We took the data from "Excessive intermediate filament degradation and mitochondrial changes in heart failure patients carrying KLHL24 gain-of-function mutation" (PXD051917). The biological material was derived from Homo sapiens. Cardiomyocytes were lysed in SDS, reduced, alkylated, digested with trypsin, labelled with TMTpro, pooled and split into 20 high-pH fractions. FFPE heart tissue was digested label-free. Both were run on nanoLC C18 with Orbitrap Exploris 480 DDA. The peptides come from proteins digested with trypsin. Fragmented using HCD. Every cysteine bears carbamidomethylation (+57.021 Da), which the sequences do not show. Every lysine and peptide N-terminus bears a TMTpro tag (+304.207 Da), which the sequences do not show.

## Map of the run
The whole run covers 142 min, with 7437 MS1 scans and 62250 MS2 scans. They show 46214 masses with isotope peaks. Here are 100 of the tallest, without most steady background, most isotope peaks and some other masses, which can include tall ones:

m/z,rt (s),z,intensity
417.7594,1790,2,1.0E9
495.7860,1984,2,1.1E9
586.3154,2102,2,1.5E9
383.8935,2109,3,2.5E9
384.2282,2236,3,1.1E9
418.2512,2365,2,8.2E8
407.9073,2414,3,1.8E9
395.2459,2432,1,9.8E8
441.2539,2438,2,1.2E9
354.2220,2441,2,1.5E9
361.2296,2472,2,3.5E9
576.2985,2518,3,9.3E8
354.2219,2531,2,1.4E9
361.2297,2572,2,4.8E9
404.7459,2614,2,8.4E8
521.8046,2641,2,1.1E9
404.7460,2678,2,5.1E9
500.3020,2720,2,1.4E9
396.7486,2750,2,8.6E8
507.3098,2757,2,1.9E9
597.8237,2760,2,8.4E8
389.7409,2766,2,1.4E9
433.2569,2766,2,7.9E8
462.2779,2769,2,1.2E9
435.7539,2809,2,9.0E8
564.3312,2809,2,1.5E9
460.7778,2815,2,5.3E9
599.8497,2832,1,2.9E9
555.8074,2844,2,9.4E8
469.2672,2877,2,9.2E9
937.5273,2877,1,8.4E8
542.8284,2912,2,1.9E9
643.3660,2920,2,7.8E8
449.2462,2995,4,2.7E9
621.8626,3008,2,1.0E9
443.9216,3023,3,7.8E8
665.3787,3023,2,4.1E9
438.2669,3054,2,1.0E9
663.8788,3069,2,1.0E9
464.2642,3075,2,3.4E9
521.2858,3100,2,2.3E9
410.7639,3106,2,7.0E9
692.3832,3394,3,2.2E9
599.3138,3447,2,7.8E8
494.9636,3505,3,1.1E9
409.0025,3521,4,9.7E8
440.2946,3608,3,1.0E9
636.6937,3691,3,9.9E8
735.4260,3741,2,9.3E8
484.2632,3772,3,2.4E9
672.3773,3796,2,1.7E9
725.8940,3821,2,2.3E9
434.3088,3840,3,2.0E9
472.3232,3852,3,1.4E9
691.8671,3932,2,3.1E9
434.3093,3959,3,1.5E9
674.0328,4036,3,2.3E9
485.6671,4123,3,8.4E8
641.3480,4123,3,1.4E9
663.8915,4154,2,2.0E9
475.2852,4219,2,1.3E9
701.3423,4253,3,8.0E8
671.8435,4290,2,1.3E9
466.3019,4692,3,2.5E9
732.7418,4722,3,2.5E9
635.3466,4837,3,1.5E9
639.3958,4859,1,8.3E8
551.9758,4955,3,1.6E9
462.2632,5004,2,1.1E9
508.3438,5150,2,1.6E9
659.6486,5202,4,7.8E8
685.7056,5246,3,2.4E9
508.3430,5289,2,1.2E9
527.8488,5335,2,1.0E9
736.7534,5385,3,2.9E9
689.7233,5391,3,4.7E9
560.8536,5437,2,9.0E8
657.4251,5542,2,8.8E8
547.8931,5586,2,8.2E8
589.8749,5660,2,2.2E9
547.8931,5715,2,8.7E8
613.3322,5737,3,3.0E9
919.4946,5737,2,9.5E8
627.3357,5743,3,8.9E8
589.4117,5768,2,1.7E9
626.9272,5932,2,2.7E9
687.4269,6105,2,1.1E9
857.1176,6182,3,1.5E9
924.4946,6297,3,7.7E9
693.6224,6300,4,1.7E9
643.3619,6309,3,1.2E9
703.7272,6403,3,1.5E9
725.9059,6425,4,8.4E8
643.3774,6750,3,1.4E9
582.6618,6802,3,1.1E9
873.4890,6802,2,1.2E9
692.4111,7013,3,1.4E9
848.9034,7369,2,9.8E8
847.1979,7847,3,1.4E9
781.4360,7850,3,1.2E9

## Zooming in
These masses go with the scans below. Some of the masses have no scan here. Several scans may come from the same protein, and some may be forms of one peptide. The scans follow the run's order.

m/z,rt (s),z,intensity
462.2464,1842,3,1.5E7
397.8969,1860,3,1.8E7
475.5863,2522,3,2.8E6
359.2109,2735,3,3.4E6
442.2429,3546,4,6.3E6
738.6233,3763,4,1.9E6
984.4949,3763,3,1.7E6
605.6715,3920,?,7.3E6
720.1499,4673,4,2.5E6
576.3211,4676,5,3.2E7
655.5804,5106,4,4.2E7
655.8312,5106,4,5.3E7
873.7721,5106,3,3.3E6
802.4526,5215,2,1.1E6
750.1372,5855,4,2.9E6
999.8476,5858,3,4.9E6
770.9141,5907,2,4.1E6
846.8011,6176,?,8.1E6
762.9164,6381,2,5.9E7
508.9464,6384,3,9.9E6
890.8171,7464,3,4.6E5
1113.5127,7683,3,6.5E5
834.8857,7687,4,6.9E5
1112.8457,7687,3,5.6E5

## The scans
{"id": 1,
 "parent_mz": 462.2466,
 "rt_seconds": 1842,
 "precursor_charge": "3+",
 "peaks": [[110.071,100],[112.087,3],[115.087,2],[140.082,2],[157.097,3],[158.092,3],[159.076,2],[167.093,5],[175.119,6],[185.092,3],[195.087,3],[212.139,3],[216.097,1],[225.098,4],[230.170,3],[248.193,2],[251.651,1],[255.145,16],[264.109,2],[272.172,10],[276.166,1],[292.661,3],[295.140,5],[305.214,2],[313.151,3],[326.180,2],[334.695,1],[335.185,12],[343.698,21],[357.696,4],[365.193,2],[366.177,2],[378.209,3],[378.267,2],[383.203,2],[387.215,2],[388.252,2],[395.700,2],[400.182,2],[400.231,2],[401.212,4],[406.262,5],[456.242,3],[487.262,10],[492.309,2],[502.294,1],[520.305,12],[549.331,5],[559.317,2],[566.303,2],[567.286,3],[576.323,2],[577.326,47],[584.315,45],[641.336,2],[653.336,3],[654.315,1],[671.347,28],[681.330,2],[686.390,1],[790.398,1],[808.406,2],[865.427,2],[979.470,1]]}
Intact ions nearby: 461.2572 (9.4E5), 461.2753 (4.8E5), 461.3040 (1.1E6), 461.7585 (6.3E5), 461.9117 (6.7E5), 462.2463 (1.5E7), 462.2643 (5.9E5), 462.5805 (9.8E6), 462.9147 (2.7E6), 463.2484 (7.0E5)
Peak identities:
| m/z | ion |
|---|---|
| 110.071 | H immonium |
| 112.087 | R-NH3 immonium |
| 157.097 | int. SP-CO |
| 158.092 | y1-NH3 |
| 167.093 | int. GH-CO |
| 175.119 | y1 |
| 185.092 | int. SP |
| 195.087 | int. GH |
| 216.097 | int. SQ |
| 225.098 | int. HS |
| 255.145 | y2-NH3 |
| 272.172 | y2 |
| 292.661 | y5++ |
| 295.140 | int. PSQ-H2O |
| 305.214 | tag ion |
| 313.151 | int. PSQ |
| 357.696 | b4++ |
| 378.267 | a1 |
| 383.203 | y3-NH3 |
| 395.700 | y7-H2O++ |
| 400.182 | int. SPSQ |
| 400.231 | y3 |
| 401.212 | b5++ |
| 406.262 | b1 |
| 456.242 | p-H2O+++ |
| 487.262 | y4 |
| 492.309 | a2 |
| 502.294 | b2-H2O |
| 520.305 | b2 |
| 549.331 | a3 |
| 559.317 | b3-H2O |
| 566.303 | y5-H2O |
| 567.286 | y5-NH3 |
| 577.326 | b3 |
| 584.315 | y5 |
| 653.336 | y6-H2O |
| 654.315 | y6-NH3 |
| 671.347 | y6 |
| 790.398 | y7-H2O |
| 808.406 | y7 |
| 865.427 | y8 |
| 979.470 | y9 |
Sequence: TNGHSPSQPR
Probability correct: 99%
Protein: PALM2-AKAP2 fusion protein (PALM2AKAP2, Q9Y2D5)

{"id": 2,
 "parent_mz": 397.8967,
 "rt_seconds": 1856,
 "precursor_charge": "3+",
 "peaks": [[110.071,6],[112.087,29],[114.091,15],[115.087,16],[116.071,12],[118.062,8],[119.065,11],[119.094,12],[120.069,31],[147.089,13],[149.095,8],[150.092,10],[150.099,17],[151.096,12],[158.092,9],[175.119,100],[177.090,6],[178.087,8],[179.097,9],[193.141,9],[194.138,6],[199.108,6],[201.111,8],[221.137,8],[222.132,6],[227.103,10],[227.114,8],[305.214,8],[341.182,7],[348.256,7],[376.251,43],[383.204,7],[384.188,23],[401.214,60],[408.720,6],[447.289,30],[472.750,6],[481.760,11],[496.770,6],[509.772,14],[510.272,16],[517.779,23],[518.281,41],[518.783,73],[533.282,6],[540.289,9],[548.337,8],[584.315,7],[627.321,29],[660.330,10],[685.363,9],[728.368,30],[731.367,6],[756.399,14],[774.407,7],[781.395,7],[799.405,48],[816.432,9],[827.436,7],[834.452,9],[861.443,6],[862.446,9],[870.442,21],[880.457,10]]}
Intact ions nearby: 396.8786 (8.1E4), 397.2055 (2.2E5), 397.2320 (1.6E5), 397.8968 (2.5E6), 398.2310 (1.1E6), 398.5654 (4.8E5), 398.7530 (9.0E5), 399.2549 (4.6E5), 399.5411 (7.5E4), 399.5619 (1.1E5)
Peak identities:
| m/z | ion |
|---|---|
| 112.087 | R-NH3 immonium |
| 158.092 | y1-NH3 |
| 175.119 | y1 |
| 199.108 | int. PE-CO |
| 201.111 | y3++ |
| 227.103 | int. PE |
| 305.214 | tag ion |
| 348.256 | a1 |
| 376.251 | b1 |
| 383.204 | y3-H2O |
| 384.188 | y3-NH3 |
| 401.214 | y3 |
| 408.720 | y7++ |
| 447.289 | b2 |
| 540.289 | y4-NH3 |
| 548.337 | b3 |
| 627.321 | y5-NH3 |
| 728.368 | y6-NH3 |
| 799.405 | y7-NH3 |
| 816.432 | y7 |
Sequence: AATSRPER
Probability correct: 99%
Protein: Bone morphogenetic protein 1 (BMP1, P13497)

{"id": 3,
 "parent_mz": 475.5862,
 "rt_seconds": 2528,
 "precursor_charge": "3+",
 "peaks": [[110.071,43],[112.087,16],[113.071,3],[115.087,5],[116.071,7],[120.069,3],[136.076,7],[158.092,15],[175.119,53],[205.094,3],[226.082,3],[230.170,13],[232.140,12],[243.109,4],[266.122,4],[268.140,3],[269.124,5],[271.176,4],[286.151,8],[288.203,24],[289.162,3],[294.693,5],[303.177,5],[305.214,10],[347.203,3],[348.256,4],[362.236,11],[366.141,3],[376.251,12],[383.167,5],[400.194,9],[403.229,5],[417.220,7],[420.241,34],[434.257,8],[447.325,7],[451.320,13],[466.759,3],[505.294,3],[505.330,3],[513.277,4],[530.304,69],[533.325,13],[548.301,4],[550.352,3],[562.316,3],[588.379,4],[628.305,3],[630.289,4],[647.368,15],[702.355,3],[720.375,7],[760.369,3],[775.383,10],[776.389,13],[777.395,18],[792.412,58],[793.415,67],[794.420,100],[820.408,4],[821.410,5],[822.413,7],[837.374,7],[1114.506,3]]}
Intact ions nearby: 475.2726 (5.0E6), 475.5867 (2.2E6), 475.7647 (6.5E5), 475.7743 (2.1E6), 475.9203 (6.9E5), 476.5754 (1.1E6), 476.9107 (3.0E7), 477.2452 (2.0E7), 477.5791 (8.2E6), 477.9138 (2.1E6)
Peak identities:
| m/z | ion |
|---|---|
| 110.071 | H immonium |
| 294.693 | y2++ |
| 305.214 | tag ion |
| 434.257 | b1 |
| 451.320 | y1 |
| 505.294 | b2 |
| 562.316 | b3 |
| 588.379 | y2 |
| 837.374 | b5 |
Sequence: EAGCDHK
Probability correct: 45%
Runners-up: something else, probability 55%
Protein: Bone morphogenetic protein 1 (BMP1, P13497), if the peptide is right

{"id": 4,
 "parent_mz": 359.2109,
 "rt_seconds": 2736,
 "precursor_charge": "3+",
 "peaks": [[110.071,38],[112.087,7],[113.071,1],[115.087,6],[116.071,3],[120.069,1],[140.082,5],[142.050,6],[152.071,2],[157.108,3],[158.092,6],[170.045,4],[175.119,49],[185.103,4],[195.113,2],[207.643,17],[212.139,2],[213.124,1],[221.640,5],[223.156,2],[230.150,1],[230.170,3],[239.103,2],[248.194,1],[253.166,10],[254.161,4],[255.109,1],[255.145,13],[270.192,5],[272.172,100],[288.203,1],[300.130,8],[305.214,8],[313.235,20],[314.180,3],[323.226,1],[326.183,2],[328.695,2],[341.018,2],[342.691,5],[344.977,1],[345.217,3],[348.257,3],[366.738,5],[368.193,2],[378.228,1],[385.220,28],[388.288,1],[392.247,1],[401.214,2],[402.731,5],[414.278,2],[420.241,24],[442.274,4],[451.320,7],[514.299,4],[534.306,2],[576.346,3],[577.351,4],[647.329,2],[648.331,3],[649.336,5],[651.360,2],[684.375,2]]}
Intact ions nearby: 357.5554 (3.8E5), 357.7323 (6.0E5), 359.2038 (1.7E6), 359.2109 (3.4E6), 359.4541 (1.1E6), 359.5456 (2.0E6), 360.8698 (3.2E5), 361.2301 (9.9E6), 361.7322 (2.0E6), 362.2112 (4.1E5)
Peak identities:
| m/z | ion |
|---|---|
| 112.087 | R-NH3 immonium |
| 157.108 | y1-H2O |
| 158.092 | y1-NH3 |
| 175.119 | y1 |
| 254.161 | y2-H2O |
| 255.145 | y2-NH3 |
| 272.172 | y2 |
| 305.214 | tag ion |
| 314.180 | y6++ |
| 342.691 | y7++ |
| 392.247 | b1 |
| 684.375 | y7 |
Sequence: SGGLGQPR
Probability correct: 85%
Runners-up: something else, probability 15%
Protein: Ciliary rootlet coiled-coil protein 2 (CROCC2, H7BZ55)

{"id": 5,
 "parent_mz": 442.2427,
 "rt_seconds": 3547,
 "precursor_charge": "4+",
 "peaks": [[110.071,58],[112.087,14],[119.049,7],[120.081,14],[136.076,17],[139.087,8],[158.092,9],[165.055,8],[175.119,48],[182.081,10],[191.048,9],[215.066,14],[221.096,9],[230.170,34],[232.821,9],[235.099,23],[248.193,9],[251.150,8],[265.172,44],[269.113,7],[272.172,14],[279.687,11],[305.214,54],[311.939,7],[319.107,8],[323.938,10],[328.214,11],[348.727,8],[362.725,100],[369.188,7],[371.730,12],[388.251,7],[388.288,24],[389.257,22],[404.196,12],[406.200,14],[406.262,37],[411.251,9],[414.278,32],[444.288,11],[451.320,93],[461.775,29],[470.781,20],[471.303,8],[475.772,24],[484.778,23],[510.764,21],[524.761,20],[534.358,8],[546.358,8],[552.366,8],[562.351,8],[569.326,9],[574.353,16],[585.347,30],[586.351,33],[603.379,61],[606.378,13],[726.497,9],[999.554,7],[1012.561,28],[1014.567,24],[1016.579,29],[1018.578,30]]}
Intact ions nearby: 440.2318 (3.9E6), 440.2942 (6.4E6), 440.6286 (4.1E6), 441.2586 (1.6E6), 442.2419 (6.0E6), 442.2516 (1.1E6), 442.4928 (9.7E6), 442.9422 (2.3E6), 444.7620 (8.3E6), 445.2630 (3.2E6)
Peak identities: nothing assigned
Sequence: no peptide assigned

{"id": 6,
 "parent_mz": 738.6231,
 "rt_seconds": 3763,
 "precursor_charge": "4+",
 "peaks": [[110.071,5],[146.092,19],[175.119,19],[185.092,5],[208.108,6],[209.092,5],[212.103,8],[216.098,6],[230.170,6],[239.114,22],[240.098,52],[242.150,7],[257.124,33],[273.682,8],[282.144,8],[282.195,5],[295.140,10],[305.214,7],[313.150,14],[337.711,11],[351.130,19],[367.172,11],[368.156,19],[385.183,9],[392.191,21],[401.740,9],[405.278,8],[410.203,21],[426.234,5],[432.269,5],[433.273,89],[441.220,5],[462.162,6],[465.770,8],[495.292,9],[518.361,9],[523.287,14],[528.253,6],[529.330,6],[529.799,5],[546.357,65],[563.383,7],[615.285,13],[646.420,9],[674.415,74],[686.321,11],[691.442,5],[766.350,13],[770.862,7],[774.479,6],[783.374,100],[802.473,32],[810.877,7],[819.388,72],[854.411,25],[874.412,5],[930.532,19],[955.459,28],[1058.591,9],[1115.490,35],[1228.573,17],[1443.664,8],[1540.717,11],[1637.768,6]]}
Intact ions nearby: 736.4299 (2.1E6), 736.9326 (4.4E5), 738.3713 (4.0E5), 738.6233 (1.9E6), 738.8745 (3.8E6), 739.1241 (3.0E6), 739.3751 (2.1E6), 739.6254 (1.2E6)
Peak identities:
| m/z | ion |
|---|---|
| 110.071 | H immonium |
| 175.119 | y1 |
| 185.092 | int. PS |
| 216.098 | int. SQ |
| 242.150 | int. LQ |
| 257.124 | int. QQ |
| 282.144 | int. PPS |
| 295.140 | int. PSQ-H2O |
| 305.214 | tag ion |
| 313.150 | int. PSQ |
| 385.183 | int. QQQ |
| 392.191 | y7++ |
| 405.278 | a1 |
| 410.203 | int. QPPS |
| 426.234 | int. PSQL |
| 433.273 | b1 |
| 441.220 | y3 |
| 518.361 | a2 |
| 523.287 | int. PPSQL |
| 528.253 | y4 |
| 529.330 | b2-NH3 |
| 546.357 | b2 |
| 615.285 | y5 |
| 646.420 | a3 |
| 674.415 | b3 |
| 686.321 | y6 |
| 766.350 | y7-NH3 |
| 770.862 | y14++ |
| 774.479 | a4 |
| 783.374 | y7 |
| 802.473 | b4 |
| 810.877 | y15-NH3++ |
| 819.388 | y15++ |
| 854.411 | y8 |
| 874.412 | y16-H2O++ |
| 930.532 | b5 |
| 955.459 | y9 |
| 1058.591 | b6 |
| 1115.490 | y10 |
| 1228.573 | y11 |
| 1443.664 | y13 |
| 1540.717 | y14 |
| 1637.768 | y15 |
Sequence: QLQQQQQQPPSQLCTAPASSHER
Probability correct: 99%
Protein: PALM2-AKAP2 fusion protein (PALM2AKAP2, Q9Y2D5)

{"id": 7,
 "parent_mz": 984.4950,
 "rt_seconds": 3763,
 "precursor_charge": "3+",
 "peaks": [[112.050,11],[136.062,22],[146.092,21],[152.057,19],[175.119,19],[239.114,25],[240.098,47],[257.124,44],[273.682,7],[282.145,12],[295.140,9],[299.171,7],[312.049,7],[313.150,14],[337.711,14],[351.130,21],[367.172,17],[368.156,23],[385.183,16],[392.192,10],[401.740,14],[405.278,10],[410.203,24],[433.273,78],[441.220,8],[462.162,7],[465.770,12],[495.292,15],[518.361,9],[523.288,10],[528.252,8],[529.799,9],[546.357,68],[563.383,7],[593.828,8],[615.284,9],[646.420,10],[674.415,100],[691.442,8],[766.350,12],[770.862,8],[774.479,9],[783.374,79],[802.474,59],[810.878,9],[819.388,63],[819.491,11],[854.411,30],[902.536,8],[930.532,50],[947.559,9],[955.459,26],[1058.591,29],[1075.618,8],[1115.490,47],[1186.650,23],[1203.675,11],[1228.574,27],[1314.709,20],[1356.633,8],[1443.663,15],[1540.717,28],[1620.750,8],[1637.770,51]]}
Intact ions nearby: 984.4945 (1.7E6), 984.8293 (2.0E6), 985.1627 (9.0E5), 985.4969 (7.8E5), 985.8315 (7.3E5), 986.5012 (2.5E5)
The same neutral mass as scan 6, in a different charge state and at about the same time. The peaks in common include scan 6's y9, y10, y11, y13, y14, y14++, y15 and y15++.
Peak identities:
| m/z | ion |
|---|---|
| 175.119 | y1 |
| 257.124 | int. QQ |
| 282.145 | int. PPS |
| 295.140 | int. PSQ-H2O |
| 313.150 | int. PSQ |
| 385.183 | int. QQQ |
| 392.192 | y7++ |
| 405.278 | a1 |
| 410.203 | int. QPPS |
| 433.273 | b1 |
| 441.220 | y3 |
| 518.361 | a2 |
| 523.288 | int. PPSQL |
| 528.252 | y4 |
| 546.357 | b2 |
| 615.284 | y5 |
| 646.420 | a3 |
| 674.415 | b3 |
| 766.350 | y7-NH3 |
| 770.862 | y14++ |
| 774.479 | a4 |
| 783.374 | y7 |
| 802.474 | b4 |
| 810.878 | y15-NH3++ |
| 819.388 | y15++ |
| 854.411 | y8 |
| 902.536 | a5 |
| 930.532 | b5 |
| 955.459 | y9 |
| 1058.591 | b6 |
| 1115.490 | y10 |
| 1186.650 | b7 |
| 1228.574 | y11 |
| 1314.709 | b8 |
| 1356.633 | y12 |
| 1443.663 | y13 |
| 1540.717 | y14 |
| 1620.750 | y15-NH3 |
| 1637.770 | y15 |
Sequence: QLQQQQQQPPSQLCTAPASSHER
Probability correct: 99%
Protein: PALM2-AKAP2 fusion protein (PALM2AKAP2, Q9Y2D5)

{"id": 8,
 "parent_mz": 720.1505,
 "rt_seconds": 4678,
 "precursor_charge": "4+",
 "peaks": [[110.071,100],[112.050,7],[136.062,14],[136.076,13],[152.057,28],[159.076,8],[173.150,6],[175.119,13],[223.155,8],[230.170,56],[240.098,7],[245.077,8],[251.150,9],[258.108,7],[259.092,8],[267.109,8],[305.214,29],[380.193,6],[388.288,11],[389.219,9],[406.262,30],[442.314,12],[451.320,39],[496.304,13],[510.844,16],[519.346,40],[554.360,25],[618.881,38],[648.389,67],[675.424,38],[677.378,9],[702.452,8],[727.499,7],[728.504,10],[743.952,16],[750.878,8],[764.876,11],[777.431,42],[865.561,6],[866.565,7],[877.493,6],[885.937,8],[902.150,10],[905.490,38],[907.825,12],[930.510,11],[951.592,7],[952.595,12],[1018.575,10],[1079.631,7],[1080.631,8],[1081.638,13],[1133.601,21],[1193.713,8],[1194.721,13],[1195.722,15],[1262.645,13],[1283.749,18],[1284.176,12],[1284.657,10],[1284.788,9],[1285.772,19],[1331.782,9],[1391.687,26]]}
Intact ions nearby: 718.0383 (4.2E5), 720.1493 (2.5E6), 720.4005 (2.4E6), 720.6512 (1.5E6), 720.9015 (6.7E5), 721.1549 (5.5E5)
Peak identities:
| m/z | ion |
|---|---|
| 110.071 | H immonium |
| 223.155 | int. HL-CO |
| 240.098 | int. EQ-H2O |
| 245.077 | int. DE |
| 251.150 | int. HL |
| 258.108 | int. EQ |
| 259.092 | int. EE |
| 267.109 | int. EH |
| 305.214 | tag ion |
| 380.193 | int. EHL |
| 406.262 | b1 |
| 442.314 | y2++ |
| 451.320 | y1 |
| 496.304 | y7+++ |
| 510.844 | y3++ |
| 519.346 | b2 |
| 554.360 | y4++ |
| 618.881 | y5++ |
| 648.389 | b3 |
| 675.424 | y6++ |
| 743.952 | y7++ |
| 764.876 | b10++ |
| 777.431 | b4 |
| 877.493 | a5 |
| 885.937 | b12++ |
| 905.490 | b5 |
| 930.510 | y10++ |
| 1018.575 | b6 |
| 1133.601 | b7 |
| 1262.645 | b8 |
| 1391.687 | b9 |
Sequence: TIEEQLDEEHLESHKK
Probability correct: 99%
Protein: PALM2-AKAP2 fusion protein (PALM2AKAP2, Q9Y2D5)

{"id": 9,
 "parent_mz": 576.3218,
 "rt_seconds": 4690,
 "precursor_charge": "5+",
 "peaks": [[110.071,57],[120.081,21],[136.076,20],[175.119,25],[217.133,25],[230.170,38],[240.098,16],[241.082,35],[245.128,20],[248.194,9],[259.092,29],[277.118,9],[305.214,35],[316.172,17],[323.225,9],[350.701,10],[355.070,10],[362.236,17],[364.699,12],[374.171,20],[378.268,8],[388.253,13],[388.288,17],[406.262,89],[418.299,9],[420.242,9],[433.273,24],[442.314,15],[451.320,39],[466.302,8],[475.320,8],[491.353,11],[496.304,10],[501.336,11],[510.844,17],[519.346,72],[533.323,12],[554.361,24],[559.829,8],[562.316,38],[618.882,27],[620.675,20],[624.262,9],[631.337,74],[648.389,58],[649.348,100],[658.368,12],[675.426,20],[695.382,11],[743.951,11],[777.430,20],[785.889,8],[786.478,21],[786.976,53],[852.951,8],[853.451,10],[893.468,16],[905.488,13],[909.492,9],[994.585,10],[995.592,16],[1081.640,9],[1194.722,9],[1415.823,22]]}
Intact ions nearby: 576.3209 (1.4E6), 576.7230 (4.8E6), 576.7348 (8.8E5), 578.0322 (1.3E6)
The same neutral mass as scan 8, in a different charge state and at about the same time. Shared peaks include that scan's y1, y2++, y3++, y4++, y5++, y6++, y7++ and y7+++.
Peak identities:
| m/z | ion |
|---|---|
| 110.071 | H immonium |
| 305.214 | tag ion |
| 378.268 | a1 |
| 406.262 | b1 |
| 442.314 | y2++ |
| 451.320 | y1 |
| 491.353 | a2 |
| 496.304 | y7+++ |
| 501.336 | b2-H2O |
| 510.844 | y3++ |
| 519.346 | b2 |
| 554.361 | y4++ |
| 618.882 | y5++ |
| 620.675 | y10+++ |
| 648.389 | b3 |
| 658.368 | y11+++ |
| 675.426 | y6++ |
| 743.951 | y7++ |
| 777.430 | b4 |
| 905.488 | b5 |
Sequence: TIEEQLDEEHLESHKK
Probability correct: 99%
Protein: PALM2-AKAP2 fusion protein (PALM2AKAP2, Q9Y2D5)

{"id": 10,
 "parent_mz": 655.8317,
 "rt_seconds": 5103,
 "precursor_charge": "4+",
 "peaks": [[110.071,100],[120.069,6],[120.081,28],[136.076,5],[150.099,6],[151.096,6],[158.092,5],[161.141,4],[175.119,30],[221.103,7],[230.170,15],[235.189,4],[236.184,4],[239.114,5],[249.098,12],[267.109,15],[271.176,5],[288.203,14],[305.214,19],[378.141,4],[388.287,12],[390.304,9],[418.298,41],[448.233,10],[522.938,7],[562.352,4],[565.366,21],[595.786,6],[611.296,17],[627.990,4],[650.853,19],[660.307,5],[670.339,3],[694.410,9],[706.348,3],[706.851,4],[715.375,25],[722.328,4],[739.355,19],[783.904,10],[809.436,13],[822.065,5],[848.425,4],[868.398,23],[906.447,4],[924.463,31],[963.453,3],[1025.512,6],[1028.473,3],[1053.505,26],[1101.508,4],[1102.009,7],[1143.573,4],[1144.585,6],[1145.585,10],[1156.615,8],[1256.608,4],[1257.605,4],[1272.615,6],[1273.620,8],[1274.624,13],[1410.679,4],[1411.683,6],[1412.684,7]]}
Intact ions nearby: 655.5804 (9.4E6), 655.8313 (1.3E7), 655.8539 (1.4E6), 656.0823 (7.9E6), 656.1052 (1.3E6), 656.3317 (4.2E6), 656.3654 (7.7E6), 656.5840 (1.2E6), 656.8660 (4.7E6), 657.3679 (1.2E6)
Peak identities:
| m/z | ion |
|---|---|
| 110.071 | H immonium |
| 120.081 | F immonium |
| 136.076 | Y immonium |
| 158.092 | y1-NH3 |
| 175.119 | y1 |
| 239.114 | int. EH-CO |
| 249.098 | int. EH-H2O |
| 267.109 | int. EH |
| 271.176 | y2-NH3 |
| 288.203 | y2 |
| 305.214 | tag ion |
| 390.304 | a1 |
| 418.298 | b1 |
| 448.233 | y3 |
| 522.938 | y9+++ |
| 562.352 | int. EK |
| 565.366 | b2 |
| 595.786 | b7++ |
| 611.296 | y4 |
| 650.853 | y7++ |
| 660.307 | b8++ |
| 670.339 | b11+++ |
| 694.410 | b3 |
| 715.375 | y8++ |
| 722.328 | y5-NH3 |
| 739.355 | y5 |
| 783.904 | y9++ |
| 809.436 | b4 |
| 848.425 | y10++ |
| 868.398 | y6 |
| 906.447 | b5-H2O |
| 924.463 | b5 |
| 963.453 | y12++ |
| 1025.512 | a6 |
| 1053.505 | b6 |
| 1101.508 | y14++ |
| 1102.009 | y14++ isotope |
Sequence: LFEDDEHEKEQYCIR as its M+1 isotope
Probability correct: 99%
Protein: PALM2-AKAP2 fusion protein (PALM2AKAP2, Q9Y2D5)

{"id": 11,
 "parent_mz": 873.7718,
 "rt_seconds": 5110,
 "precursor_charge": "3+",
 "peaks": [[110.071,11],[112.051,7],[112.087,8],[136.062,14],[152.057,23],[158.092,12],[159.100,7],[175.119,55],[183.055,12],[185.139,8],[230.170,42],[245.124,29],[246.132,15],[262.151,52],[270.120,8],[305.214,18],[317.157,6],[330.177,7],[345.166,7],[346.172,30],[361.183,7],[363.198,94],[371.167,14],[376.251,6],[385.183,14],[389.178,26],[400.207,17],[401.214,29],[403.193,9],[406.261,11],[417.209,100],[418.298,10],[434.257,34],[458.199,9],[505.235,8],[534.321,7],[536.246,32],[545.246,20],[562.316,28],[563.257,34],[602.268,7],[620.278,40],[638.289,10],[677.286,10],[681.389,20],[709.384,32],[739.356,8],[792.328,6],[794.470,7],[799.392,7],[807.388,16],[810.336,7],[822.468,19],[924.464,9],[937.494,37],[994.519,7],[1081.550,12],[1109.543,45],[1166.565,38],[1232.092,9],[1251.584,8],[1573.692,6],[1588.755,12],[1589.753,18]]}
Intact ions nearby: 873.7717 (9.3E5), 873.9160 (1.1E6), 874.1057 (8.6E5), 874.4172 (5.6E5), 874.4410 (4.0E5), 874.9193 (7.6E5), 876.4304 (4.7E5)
Peak identities:
| m/z | ion |
|---|---|
| 110.071 | H immonium |
| 112.087 | R-NH3 immonium |
| 158.092 | y1-NH3 |
| 175.119 | y1 |
| 305.214 | tag ion |
| 418.298 | b1 |
| 739.356 | y5 |
| 924.464 | b5 |
| 1166.565 | b13++ |
Sequence: LFEDDEHEKEQYCIR
Probability correct: 90%
Protein: PALM2-AKAP2 fusion protein (PALM2AKAP2, Q9Y2D5)

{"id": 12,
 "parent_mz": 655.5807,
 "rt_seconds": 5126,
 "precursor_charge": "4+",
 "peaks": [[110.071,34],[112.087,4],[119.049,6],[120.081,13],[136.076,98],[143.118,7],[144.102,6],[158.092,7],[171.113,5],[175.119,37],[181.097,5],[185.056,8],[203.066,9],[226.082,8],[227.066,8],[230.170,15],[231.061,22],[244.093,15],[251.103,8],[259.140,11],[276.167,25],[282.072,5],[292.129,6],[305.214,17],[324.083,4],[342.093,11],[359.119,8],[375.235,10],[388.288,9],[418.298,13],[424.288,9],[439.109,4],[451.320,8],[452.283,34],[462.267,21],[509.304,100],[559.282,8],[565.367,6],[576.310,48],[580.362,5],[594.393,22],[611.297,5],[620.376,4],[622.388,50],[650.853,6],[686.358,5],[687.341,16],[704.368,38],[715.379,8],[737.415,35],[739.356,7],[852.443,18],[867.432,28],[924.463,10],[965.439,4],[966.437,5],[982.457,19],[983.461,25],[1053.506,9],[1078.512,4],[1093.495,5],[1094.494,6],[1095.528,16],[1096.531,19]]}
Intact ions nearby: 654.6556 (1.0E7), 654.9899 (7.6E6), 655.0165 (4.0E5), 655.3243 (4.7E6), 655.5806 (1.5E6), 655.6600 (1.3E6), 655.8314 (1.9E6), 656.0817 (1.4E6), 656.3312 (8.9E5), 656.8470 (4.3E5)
Same neutral mass as scan 11, at another charge and at about the same time. Shared peaks include scan 11's b1, b5, y1 and y5.
Peak identities:
| m/z | ion |
|---|---|
| 110.071 | H immonium |
| 112.087 | R-NH3 immonium |
| 120.081 | F immonium |
| 136.076 | Y immonium |
| 158.092 | y1-NH3 |
| 175.119 | y1 |
| 305.214 | tag ion |
| 418.298 | b1 |
| 565.367 | b2 |
| 611.297 | y4 |
| 650.853 | y7++ |
| 715.379 | y8++ |
| 739.356 | y5 |
| 924.463 | b5 |
| 1053.506 | b6 |
Sequence: LFEDDEHEKEQYCIR
Probability correct: 99%
Protein: PALM2-AKAP2 fusion protein (PALM2AKAP2, Q9Y2D5)
Probable second peptide in the scan: FGIDDQDYQNSVTR (3+, m/z 654.66): y2 276.167, y3 375.235, y4 462.267, b2 509.304, y5 576.310, b3 622.388, y6 704.368, b4 737.415, b5 852.443, y7 867.432, y8 982.457, b7 1095.528

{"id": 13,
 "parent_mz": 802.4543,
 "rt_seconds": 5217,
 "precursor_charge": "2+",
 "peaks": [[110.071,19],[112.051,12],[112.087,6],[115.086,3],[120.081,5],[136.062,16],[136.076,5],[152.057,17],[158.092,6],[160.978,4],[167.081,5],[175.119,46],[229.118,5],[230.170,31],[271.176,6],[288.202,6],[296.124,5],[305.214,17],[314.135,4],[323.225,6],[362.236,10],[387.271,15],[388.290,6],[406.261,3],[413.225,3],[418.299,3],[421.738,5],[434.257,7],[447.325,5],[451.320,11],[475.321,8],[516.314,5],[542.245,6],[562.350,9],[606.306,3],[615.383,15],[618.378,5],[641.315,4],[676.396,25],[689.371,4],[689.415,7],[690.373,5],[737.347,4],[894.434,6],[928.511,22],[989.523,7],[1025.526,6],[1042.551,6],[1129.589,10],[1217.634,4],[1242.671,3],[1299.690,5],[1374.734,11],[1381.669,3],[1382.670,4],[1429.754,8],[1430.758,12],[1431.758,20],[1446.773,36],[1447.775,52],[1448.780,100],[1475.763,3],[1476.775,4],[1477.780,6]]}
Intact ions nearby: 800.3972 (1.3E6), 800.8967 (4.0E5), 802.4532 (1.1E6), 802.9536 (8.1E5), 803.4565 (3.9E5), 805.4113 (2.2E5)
Peak identities:
| m/z | ion |
|---|---|
| 112.087 | R-NH3 immonium |
| 158.092 | y1-NH3 |
| 175.119 | y1 |
| 271.176 | y2-NH3 |
| 288.202 | y2 |
| 296.124 | int. PSE-H2O |
| 305.214 | tag ion |
| 314.135 | int. PSE |
| 362.236 | b1 |
| 387.271 | y3 |
| 447.325 | a2 |
| 475.321 | b2 |
| 516.314 | y4 |
| 542.245 | int. PSEVE |
| 562.350 | b3 |
| 615.383 | y5 |
| 641.315 | int. PSEVEV |
| 676.396 | b4 |
| 928.511 | y8 |
| 989.523 | b7 |
| 1025.526 | y9-NH3 |
| 1042.551 | y9 |
| 1129.589 | y10 |
| 1217.634 | b9 |
| 1242.671 | y11 |
Sequence: GLSNPSEVEVLR
Probability correct: 99%
Protein: Retinoic acid receptor RXR-beta (RXRB, P28702)

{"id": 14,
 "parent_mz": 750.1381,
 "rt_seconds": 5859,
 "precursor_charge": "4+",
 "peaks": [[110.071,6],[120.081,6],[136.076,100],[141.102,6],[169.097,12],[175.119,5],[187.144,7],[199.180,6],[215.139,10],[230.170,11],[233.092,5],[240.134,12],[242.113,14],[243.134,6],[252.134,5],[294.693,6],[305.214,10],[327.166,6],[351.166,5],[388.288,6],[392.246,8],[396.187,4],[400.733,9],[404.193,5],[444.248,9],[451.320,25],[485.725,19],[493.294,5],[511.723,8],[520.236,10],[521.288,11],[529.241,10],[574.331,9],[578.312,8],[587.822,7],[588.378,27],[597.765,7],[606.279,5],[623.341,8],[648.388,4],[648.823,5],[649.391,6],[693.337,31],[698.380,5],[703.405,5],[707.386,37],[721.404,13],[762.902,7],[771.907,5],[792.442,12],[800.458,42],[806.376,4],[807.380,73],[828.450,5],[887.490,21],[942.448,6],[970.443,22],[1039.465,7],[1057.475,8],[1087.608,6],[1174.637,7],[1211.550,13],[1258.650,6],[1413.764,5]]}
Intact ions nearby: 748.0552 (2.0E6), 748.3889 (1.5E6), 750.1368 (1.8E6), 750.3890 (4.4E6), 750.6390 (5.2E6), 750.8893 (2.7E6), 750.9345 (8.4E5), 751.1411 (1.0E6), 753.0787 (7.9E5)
Peak identities:
| m/z | ion |
|---|---|
| 110.071 | H immonium |
| 136.076 | Y immonium |
| 141.102 | int. PA-CO |
| 169.097 | int. PA |
| 187.144 | int. TL-CO |
| 215.139 | int. TL |
| 240.134 | int. PAA |
| 243.134 | int. LE |
| 294.693 | y2++ |
| 305.214 | tag ion |
| 327.166 | int. PAAS |
| 392.246 | b1 |
| 400.733 | y4++ |
| 444.248 | y5++ |
| 451.320 | y1 |
| 493.294 | a2 |
| 521.288 | b2 |
| 578.312 | b3 |
| 587.822 | y8++ |
| 588.378 | y2 |
| 623.341 | y9++ |
| 693.337 | b4 |
| 698.380 | y11-H2O++ |
| 703.405 | y3 |
| 707.386 | y11++ |
| 762.902 | y12-H2O++ |
| 771.907 | y12++ |
| 800.458 | y4 |
| 807.380 | b5 |
| 828.450 | y13++ |
| 887.490 | y5 |
| 942.448 | a6 |
| 970.443 | b6 |
| 1039.465 | b7-H2O |
| 1057.475 | b7 |
| 1087.608 | y7 |
| 1174.637 | y8 |
| 1211.550 | b9-H2O |
| 1413.764 | y11 |
Sequence: SEGDNYSATLLEPAASSLSPDHK
Probability correct: 99%
Protein: PALM2-AKAP2 fusion protein (PALM2AKAP2, Q9Y2D5)

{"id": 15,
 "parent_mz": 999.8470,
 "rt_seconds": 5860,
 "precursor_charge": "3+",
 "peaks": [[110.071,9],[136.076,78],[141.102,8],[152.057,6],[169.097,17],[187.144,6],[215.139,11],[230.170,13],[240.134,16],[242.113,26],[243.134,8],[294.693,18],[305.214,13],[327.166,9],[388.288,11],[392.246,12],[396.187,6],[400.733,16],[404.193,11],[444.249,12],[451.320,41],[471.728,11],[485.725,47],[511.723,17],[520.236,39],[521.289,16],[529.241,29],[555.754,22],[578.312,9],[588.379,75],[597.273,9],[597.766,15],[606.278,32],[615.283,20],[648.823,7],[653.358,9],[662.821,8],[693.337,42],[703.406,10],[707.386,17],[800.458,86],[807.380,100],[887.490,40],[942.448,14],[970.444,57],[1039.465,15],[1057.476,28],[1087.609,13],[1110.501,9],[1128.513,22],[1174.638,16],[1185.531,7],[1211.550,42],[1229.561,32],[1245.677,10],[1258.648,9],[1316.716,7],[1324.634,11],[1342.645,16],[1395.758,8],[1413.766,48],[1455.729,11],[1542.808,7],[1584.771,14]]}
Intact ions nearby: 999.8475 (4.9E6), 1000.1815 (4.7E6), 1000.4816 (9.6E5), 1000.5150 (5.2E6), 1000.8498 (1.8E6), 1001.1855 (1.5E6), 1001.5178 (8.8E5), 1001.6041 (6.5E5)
Same neutral mass as scan 14, at another charge and at about the same time. Shared peaks include that scan's y4, y4++, y5, y5++, y7, y8, y11 and y11++.
Peak identities:
| m/z | ion |
|---|---|
| 110.071 | H immonium |
| 136.076 | Y immonium |
| 141.102 | int. PA-CO |
| 169.097 | int. PA |
| 187.144 | int. TL-CO |
| 215.139 | int. TL |
| 240.134 | int. PAA |
| 243.134 | int. LE |
| 294.693 | y2++ |
| 305.214 | tag ion |
| 327.166 | int. PAAS |
| 392.246 | b1 |
| 400.733 | y4++ |
| 444.249 | y5++ |
| 451.320 | y1 |
| 521.289 | b2 |
| 578.312 | b3 |
| 588.379 | y2 |
| 693.337 | b4 |
| 703.406 | y3 |
| 707.386 | y11++ |
| 800.458 | y4 |
| 807.380 | b5 |
| 887.490 | y5 |
| 942.448 | a6 |
| 970.444 | b6 |
| 1039.465 | b7-H2O |
| 1057.476 | b7 |
| 1087.609 | y7 |
| 1110.501 | b8-H2O |
| 1128.513 | b8 |
| 1174.638 | y8 |
| 1211.550 | b9-H2O |
| 1229.561 | b9 |
| 1245.677 | y9 |
| 1316.716 | y10 |
| 1324.634 | b10-H2O |
| 1342.645 | b10 |
| 1395.758 | y11-H2O |
| 1413.766 | y11 |
| 1455.729 | b11 |
| 1542.808 | y12 |
| 1584.771 | b12 |
Sequence: SEGDNYSATLLEPAASSLSPDHK
Probability correct: 99%
Protein: PALM2-AKAP2 fusion protein (PALM2AKAP2, Q9Y2D5)

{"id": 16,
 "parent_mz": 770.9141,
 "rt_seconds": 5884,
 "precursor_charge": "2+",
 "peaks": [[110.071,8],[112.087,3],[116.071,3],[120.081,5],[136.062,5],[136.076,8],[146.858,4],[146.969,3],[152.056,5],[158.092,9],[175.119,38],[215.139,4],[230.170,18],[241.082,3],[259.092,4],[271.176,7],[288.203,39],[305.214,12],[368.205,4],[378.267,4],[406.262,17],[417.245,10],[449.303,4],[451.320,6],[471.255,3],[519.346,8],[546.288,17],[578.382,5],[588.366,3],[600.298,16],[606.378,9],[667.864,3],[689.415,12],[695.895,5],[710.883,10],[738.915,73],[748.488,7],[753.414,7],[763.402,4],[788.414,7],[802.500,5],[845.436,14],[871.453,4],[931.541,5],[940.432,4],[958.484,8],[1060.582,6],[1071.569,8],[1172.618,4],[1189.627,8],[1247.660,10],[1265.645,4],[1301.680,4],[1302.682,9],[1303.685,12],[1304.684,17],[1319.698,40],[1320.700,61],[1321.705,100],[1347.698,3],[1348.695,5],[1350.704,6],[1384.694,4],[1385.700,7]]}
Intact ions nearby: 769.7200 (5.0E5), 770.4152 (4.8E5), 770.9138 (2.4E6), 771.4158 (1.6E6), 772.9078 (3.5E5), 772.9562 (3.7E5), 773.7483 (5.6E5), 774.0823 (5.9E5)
Peak identities:
| m/z | ion |
|---|---|
| 112.087 | R-NH3 immonium |
| 158.092 | y1-NH3 |
| 175.119 | y1 |
| 271.176 | y2-NH3 |
| 288.203 | y2 |
| 305.214 | tag ion |
| 378.267 | a1 |
| 406.262 | b1 |
| 417.245 | y3 |
| 519.346 | b2 |
| 546.288 | y4 |
| 578.382 | a3 |
| 588.366 | b3-H2O |
| 606.378 | b3 |
| 689.415 | b4-CH4SO |
| 738.915 | p-CH4SO++ |
| 753.414 | b4 |
| 788.414 | y6 |
| 802.500 | b5-CH4SO |
| 871.453 | y7-CH4SO |
| 931.541 | b6-CH4SO |
| 958.484 | y8-CH4SO |
| 1060.582 | b7-CH4SO |
| 1071.569 | y9-CH4SO |
| 1189.627 | b8-CH4SO |
| 1348.695 | b9-H2O |
Sequence: TLSM(ox)IEEEIR
Probability correct: 99%
Protein: PALM2-AKAP2 fusion protein (PALM2AKAP2, Q9Y2D5)

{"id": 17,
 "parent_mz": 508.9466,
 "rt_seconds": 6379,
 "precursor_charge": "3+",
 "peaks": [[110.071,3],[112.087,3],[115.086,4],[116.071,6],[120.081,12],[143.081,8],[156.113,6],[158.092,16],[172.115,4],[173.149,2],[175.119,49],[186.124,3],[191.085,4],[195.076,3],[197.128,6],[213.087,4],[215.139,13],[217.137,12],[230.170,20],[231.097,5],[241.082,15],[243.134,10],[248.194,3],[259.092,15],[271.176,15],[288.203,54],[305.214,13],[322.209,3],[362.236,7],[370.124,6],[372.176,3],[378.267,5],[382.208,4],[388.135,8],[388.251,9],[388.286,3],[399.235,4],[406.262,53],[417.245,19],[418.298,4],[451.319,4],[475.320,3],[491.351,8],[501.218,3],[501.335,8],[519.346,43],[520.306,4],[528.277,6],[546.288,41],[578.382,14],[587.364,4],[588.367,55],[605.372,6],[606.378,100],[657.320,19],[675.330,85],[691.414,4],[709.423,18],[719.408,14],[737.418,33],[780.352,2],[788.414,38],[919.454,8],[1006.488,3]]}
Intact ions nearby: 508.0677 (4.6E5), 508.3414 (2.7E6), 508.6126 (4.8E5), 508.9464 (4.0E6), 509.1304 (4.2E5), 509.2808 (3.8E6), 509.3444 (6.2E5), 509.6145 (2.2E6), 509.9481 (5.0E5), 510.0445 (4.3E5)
Relative to scan 16, this peptide measures about 16.00 Da lighter. Recurring here: scan 16's b1, b2, b3, y1, y2, y3, y4 and y6. Moved by the same mass: that scan's b4 to 737.418.
Peak identities:
| m/z | ion |
|---|---|
| 112.087 | R-NH3 immonium |
| 158.092 | y1-NH3 |
| 175.119 | y1 |
| 215.139 | int. IE-CO |
| 231.097 | int. EE-CO |
| 241.082 | int. EE-H2O |
| 243.134 | int. IE |
| 259.092 | int. EE |
| 271.176 | y2-NH3 |
| 288.203 | y2 |
| 305.214 | tag ion |
| 370.124 | int. EEE-H2O |
| 372.176 | int. IEE |
| 378.267 | a1 |
| 388.135 | int. EEE |
| 399.235 | y3-H2O |
| 406.262 | b1 |
| 417.245 | y3 |
| 491.351 | a2 |
| 501.218 | int. IEEE |
| 501.335 | b2-H2O |
| 519.346 | b2 |
| 528.277 | y4-H2O |
| 546.288 | y4 |
| 578.382 | a3 |
| 588.367 | b3-H2O |
| 606.378 | b3 |
| 657.320 | y5-H2O |
| 675.330 | y5 |
| 709.423 | a4 |
| 719.408 | b4-H2O |
| 737.418 | b4 |
| 788.414 | y6 |
| 919.454 | y7 |
| 1006.488 | y8 |
Sequence: TLSMIEEEIR
Probability correct: 99%
Protein: PALM2-AKAP2 fusion protein (PALM2AKAP2, Q9Y2D5)

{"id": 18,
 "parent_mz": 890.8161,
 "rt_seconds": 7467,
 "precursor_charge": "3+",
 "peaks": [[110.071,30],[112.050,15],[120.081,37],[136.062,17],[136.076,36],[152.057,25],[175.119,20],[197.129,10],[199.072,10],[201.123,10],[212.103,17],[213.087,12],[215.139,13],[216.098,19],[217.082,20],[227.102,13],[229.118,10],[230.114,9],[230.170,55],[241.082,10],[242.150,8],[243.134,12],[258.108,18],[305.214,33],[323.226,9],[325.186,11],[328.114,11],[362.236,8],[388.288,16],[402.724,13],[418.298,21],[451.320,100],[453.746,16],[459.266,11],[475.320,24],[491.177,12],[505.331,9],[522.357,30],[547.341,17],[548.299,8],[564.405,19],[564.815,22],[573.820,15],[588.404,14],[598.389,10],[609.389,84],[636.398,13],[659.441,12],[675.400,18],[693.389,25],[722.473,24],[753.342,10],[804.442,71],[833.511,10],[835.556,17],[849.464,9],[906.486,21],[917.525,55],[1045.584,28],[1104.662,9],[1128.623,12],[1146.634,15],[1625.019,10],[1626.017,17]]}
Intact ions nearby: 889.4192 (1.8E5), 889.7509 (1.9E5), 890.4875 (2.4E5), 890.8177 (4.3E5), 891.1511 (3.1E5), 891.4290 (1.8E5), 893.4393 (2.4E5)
Peak identities:
| m/z | ion |
|---|---|
| 305.214 | tag ion |
| 418.298 | b1 |
| 451.320 | y1 |
| 505.331 | y2-NH3 |
| 522.357 | y2 |
| 547.341 | b2 |
| 609.389 | y3 |
| 675.400 | b3 |
| 722.473 | y4 |
| 804.442 | b4 |
| 833.511 | y5-NH3 |
| 917.525 | b5 |
| 1045.584 | b6 |
| 1128.623 | b7-H2O |
| 1146.634 | b7 |
Sequence: LEQEIQTLESEESQISAK
Probability correct: 99%
Protein: PALM2-AKAP2 fusion protein (PALM2AKAP2, Q9Y2D5)

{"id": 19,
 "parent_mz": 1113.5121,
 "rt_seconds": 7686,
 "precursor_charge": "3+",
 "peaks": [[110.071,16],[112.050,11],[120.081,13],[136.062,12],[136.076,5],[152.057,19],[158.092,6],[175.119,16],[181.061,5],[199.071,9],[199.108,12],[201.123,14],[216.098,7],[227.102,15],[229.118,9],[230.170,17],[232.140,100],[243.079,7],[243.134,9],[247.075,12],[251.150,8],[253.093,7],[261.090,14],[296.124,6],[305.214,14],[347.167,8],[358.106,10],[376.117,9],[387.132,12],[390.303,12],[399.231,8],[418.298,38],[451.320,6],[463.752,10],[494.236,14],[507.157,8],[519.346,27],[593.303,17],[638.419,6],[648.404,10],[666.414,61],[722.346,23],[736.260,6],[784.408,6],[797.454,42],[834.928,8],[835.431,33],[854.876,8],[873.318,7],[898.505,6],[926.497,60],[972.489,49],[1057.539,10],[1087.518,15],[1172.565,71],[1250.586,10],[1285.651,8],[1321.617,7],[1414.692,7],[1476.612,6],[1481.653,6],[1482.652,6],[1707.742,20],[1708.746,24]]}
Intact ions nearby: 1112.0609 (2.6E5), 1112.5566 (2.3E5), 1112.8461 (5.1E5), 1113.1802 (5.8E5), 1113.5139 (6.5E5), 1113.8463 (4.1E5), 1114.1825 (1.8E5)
Peak identities:
| m/z | ion |
|---|---|
| 110.071 | H immonium |
| 120.081 | F immonium |
| 136.076 | Y immonium |
| 158.092 | y1-NH3 |
| 175.119 | y1 |
| 199.108 | int. PE-CO |
| 201.123 | int. DI-CO |
| 216.098 | int. SQ |
| 227.102 | int. PE |
| 229.118 | int. DI |
| 232.140 | y2 |
| 243.079 | int. ME-H2O |
| 243.134 | int. IE |
| 247.075 | int. MD |
| 251.150 | int. HL |
| 253.093 | int. DH |
| 261.090 | int. ME |
| 305.214 | tag ion |
| 347.167 | y3 |
| 358.106 | int. EMD-H2O |
| 376.117 | int. EMD |
| 387.132 | int. PEC |
| 390.303 | a1 |
| 418.298 | b1 |
| 494.236 | y4 |
| 507.157 | int. MEMD |
| 519.346 | b2 |
| 593.303 | y5 |
| 638.419 | a3 |
| 648.404 | b3-H2O |
| 666.414 | b3 |
| 722.346 | y6 |
| 736.260 | int. PECAYD |
| 797.454 | b4 |
| 835.431 | y7 |
| 898.505 | a5 |
| 926.497 | b5 |
| 972.489 | y8 |
| 1057.539 | b6 |
| 1087.518 | y9 |
| 1172.565 | b7 |
| 1250.586 | y10 |
| 1285.651 | b8 |
| 1321.617 | y11 |
| 1414.692 | b9 |
| 1481.653 | y12 |
| 1482.652 | y12 isotope |
| 1707.742 | y14 |
| 1708.746 | y14 isotope |
Sequence: LTFMEMDIESQPECAYDHLEVFDGR as its M+2 isotope
Probability correct: 99%
Protein: Bone morphogenetic protein 1 (BMP1, P13497)

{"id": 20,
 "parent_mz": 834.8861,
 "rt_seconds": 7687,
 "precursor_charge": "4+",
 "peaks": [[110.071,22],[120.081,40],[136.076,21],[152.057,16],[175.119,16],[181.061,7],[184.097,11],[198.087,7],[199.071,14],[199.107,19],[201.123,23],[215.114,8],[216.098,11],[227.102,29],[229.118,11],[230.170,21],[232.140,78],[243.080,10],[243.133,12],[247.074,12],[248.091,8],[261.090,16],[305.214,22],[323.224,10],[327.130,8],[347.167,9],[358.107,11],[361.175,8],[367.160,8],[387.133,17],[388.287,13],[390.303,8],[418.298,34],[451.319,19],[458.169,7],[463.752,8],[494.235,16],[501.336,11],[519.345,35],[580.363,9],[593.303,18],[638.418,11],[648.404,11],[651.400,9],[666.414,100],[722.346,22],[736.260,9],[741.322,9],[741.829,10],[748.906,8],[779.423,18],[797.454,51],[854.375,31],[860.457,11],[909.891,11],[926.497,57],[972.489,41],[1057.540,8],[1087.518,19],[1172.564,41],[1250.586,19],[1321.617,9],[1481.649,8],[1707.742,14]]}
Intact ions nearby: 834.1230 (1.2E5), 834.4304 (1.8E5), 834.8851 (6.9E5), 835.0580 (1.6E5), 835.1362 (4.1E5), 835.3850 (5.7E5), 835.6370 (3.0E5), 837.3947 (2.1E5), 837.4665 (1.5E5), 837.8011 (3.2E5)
Peak identities:
| m/z | ion |
|---|---|
| 110.071 | H immonium |
| 120.081 | F immonium |
| 136.076 | Y immonium |
| 175.119 | y1 |
| 198.087 | int. SQ-H2O |
| 199.107 | int. PE-CO |
| 201.123 | int. DI-CO |
| 215.114 | y2-NH3 |
| 216.098 | int. SQ |
| 227.102 | int. PE |
| 229.118 | int. DI |
| 232.140 | y2 |
| 243.080 | int. ME-H2O |
| 243.133 | int. IE |
| 247.074 | int. MD |
| 261.090 | int. ME |
| 305.214 | tag ion |
| 347.167 | y3 |
| 387.133 | int. PEC |
| 390.303 | a1 |
| 418.298 | b1 |
| 458.169 | int. PECA |
| 494.235 | y4 |
| 501.336 | b2-H2O |
| 519.345 | b2 |
| 593.303 | y5 |
| 638.418 | a3 |
| 648.404 | b3-H2O |
| 666.414 | b3 |
| 722.346 | y6 |
| 736.260 | int. PECAYD |
| 741.322 | y12++ |
| 741.829 | y12++ isotope |
| 797.454 | b4 |
| 854.375 | y14++ |
| 909.891 | y15-NH3++ |
| 926.497 | b5 |
| 972.489 | y8 |
| 1057.540 | b6 |
| 1087.518 | y9 |
| 1172.564 | b7 |
| 1250.586 | y10 |
| 1321.617 | y11 |
| 1481.649 | y12 |
| 1707.742 | y14 |
Sequence: LTFMEMDIESQPECAYDHLEVFDGR
Probability correct: 99%
Protein: Bone morphogenetic protein 1 (BMP1, P13497)

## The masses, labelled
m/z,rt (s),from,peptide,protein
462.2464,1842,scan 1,TNGHSPSQPR,PALM2AKAP2
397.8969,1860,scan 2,AATSRPER,BMP1
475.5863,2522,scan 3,EAGCDHK (only a guess),"BMP1, if the peptide is right"
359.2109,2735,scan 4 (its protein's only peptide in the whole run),SGGLGQPR,CROCC2 (rests on one peptide)
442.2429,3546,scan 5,unknown,-
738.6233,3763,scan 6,QLQQQQQQPPSQLCTAPASSHER,PALM2AKAP2
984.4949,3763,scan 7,QLQQQQQQPPSQLCTAPASSHER,PALM2AKAP2
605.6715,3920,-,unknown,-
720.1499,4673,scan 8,TIEEQLDEEHLESHKK,PALM2AKAP2
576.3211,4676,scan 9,TIEEQLDEEHLESHKK,PALM2AKAP2
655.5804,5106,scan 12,LFEDDEHEKEQYCIR,PALM2AKAP2
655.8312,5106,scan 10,LFEDDEHEKEQYCIR as its M+1 isotope,PALM2AKAP2
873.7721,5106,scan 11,LFEDDEHEKEQYCIR,PALM2AKAP2
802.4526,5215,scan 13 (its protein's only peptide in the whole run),GLSNPSEVEVLR,RXRB (rests on one peptide)
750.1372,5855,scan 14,SEGDNYSATLLEPAASSLSPDHK,PALM2AKAP2
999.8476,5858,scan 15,SEGDNYSATLLEPAASSLSPDHK,PALM2AKAP2
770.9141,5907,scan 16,TLSM(ox)IEEEIR,PALM2AKAP2
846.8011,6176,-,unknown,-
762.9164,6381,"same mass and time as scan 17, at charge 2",TLSMIEEEIR,PALM2AKAP2
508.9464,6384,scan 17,TLSMIEEEIR,PALM2AKAP2
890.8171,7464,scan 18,LEQEIQTLESEESQISAK,PALM2AKAP2
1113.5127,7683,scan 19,LTFMEMDIESQPECAYDHLEVFDGR as its M+2 isotope,BMP1
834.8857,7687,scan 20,LTFMEMDIESQPECAYDHLEVFDGR,BMP1
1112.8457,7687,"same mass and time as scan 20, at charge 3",LTFMEMDIESQPECAYDHLEVFDGR,BMP1

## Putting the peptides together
- Scans 1, 6, 7, 8, 9, 10, 11, 12, 14, 15, 16, 17 and 18: 7 peptides of PALM2-AKAP2 fusion protein (PALM2AKAP2, Q9Y2D5). These scans cover residues 87-104, 208-230, 362-371, 424-438, 480-495, 514-536 and 949-958 of its 1103 residues.
- Scans 2, 19 and 20: 2 peptides of Bone morphogenetic protein 1 (BMP1, P13497). These scans cover residues 121-128 and 787-811 of its 986 residues. Scan 3 may belong here too.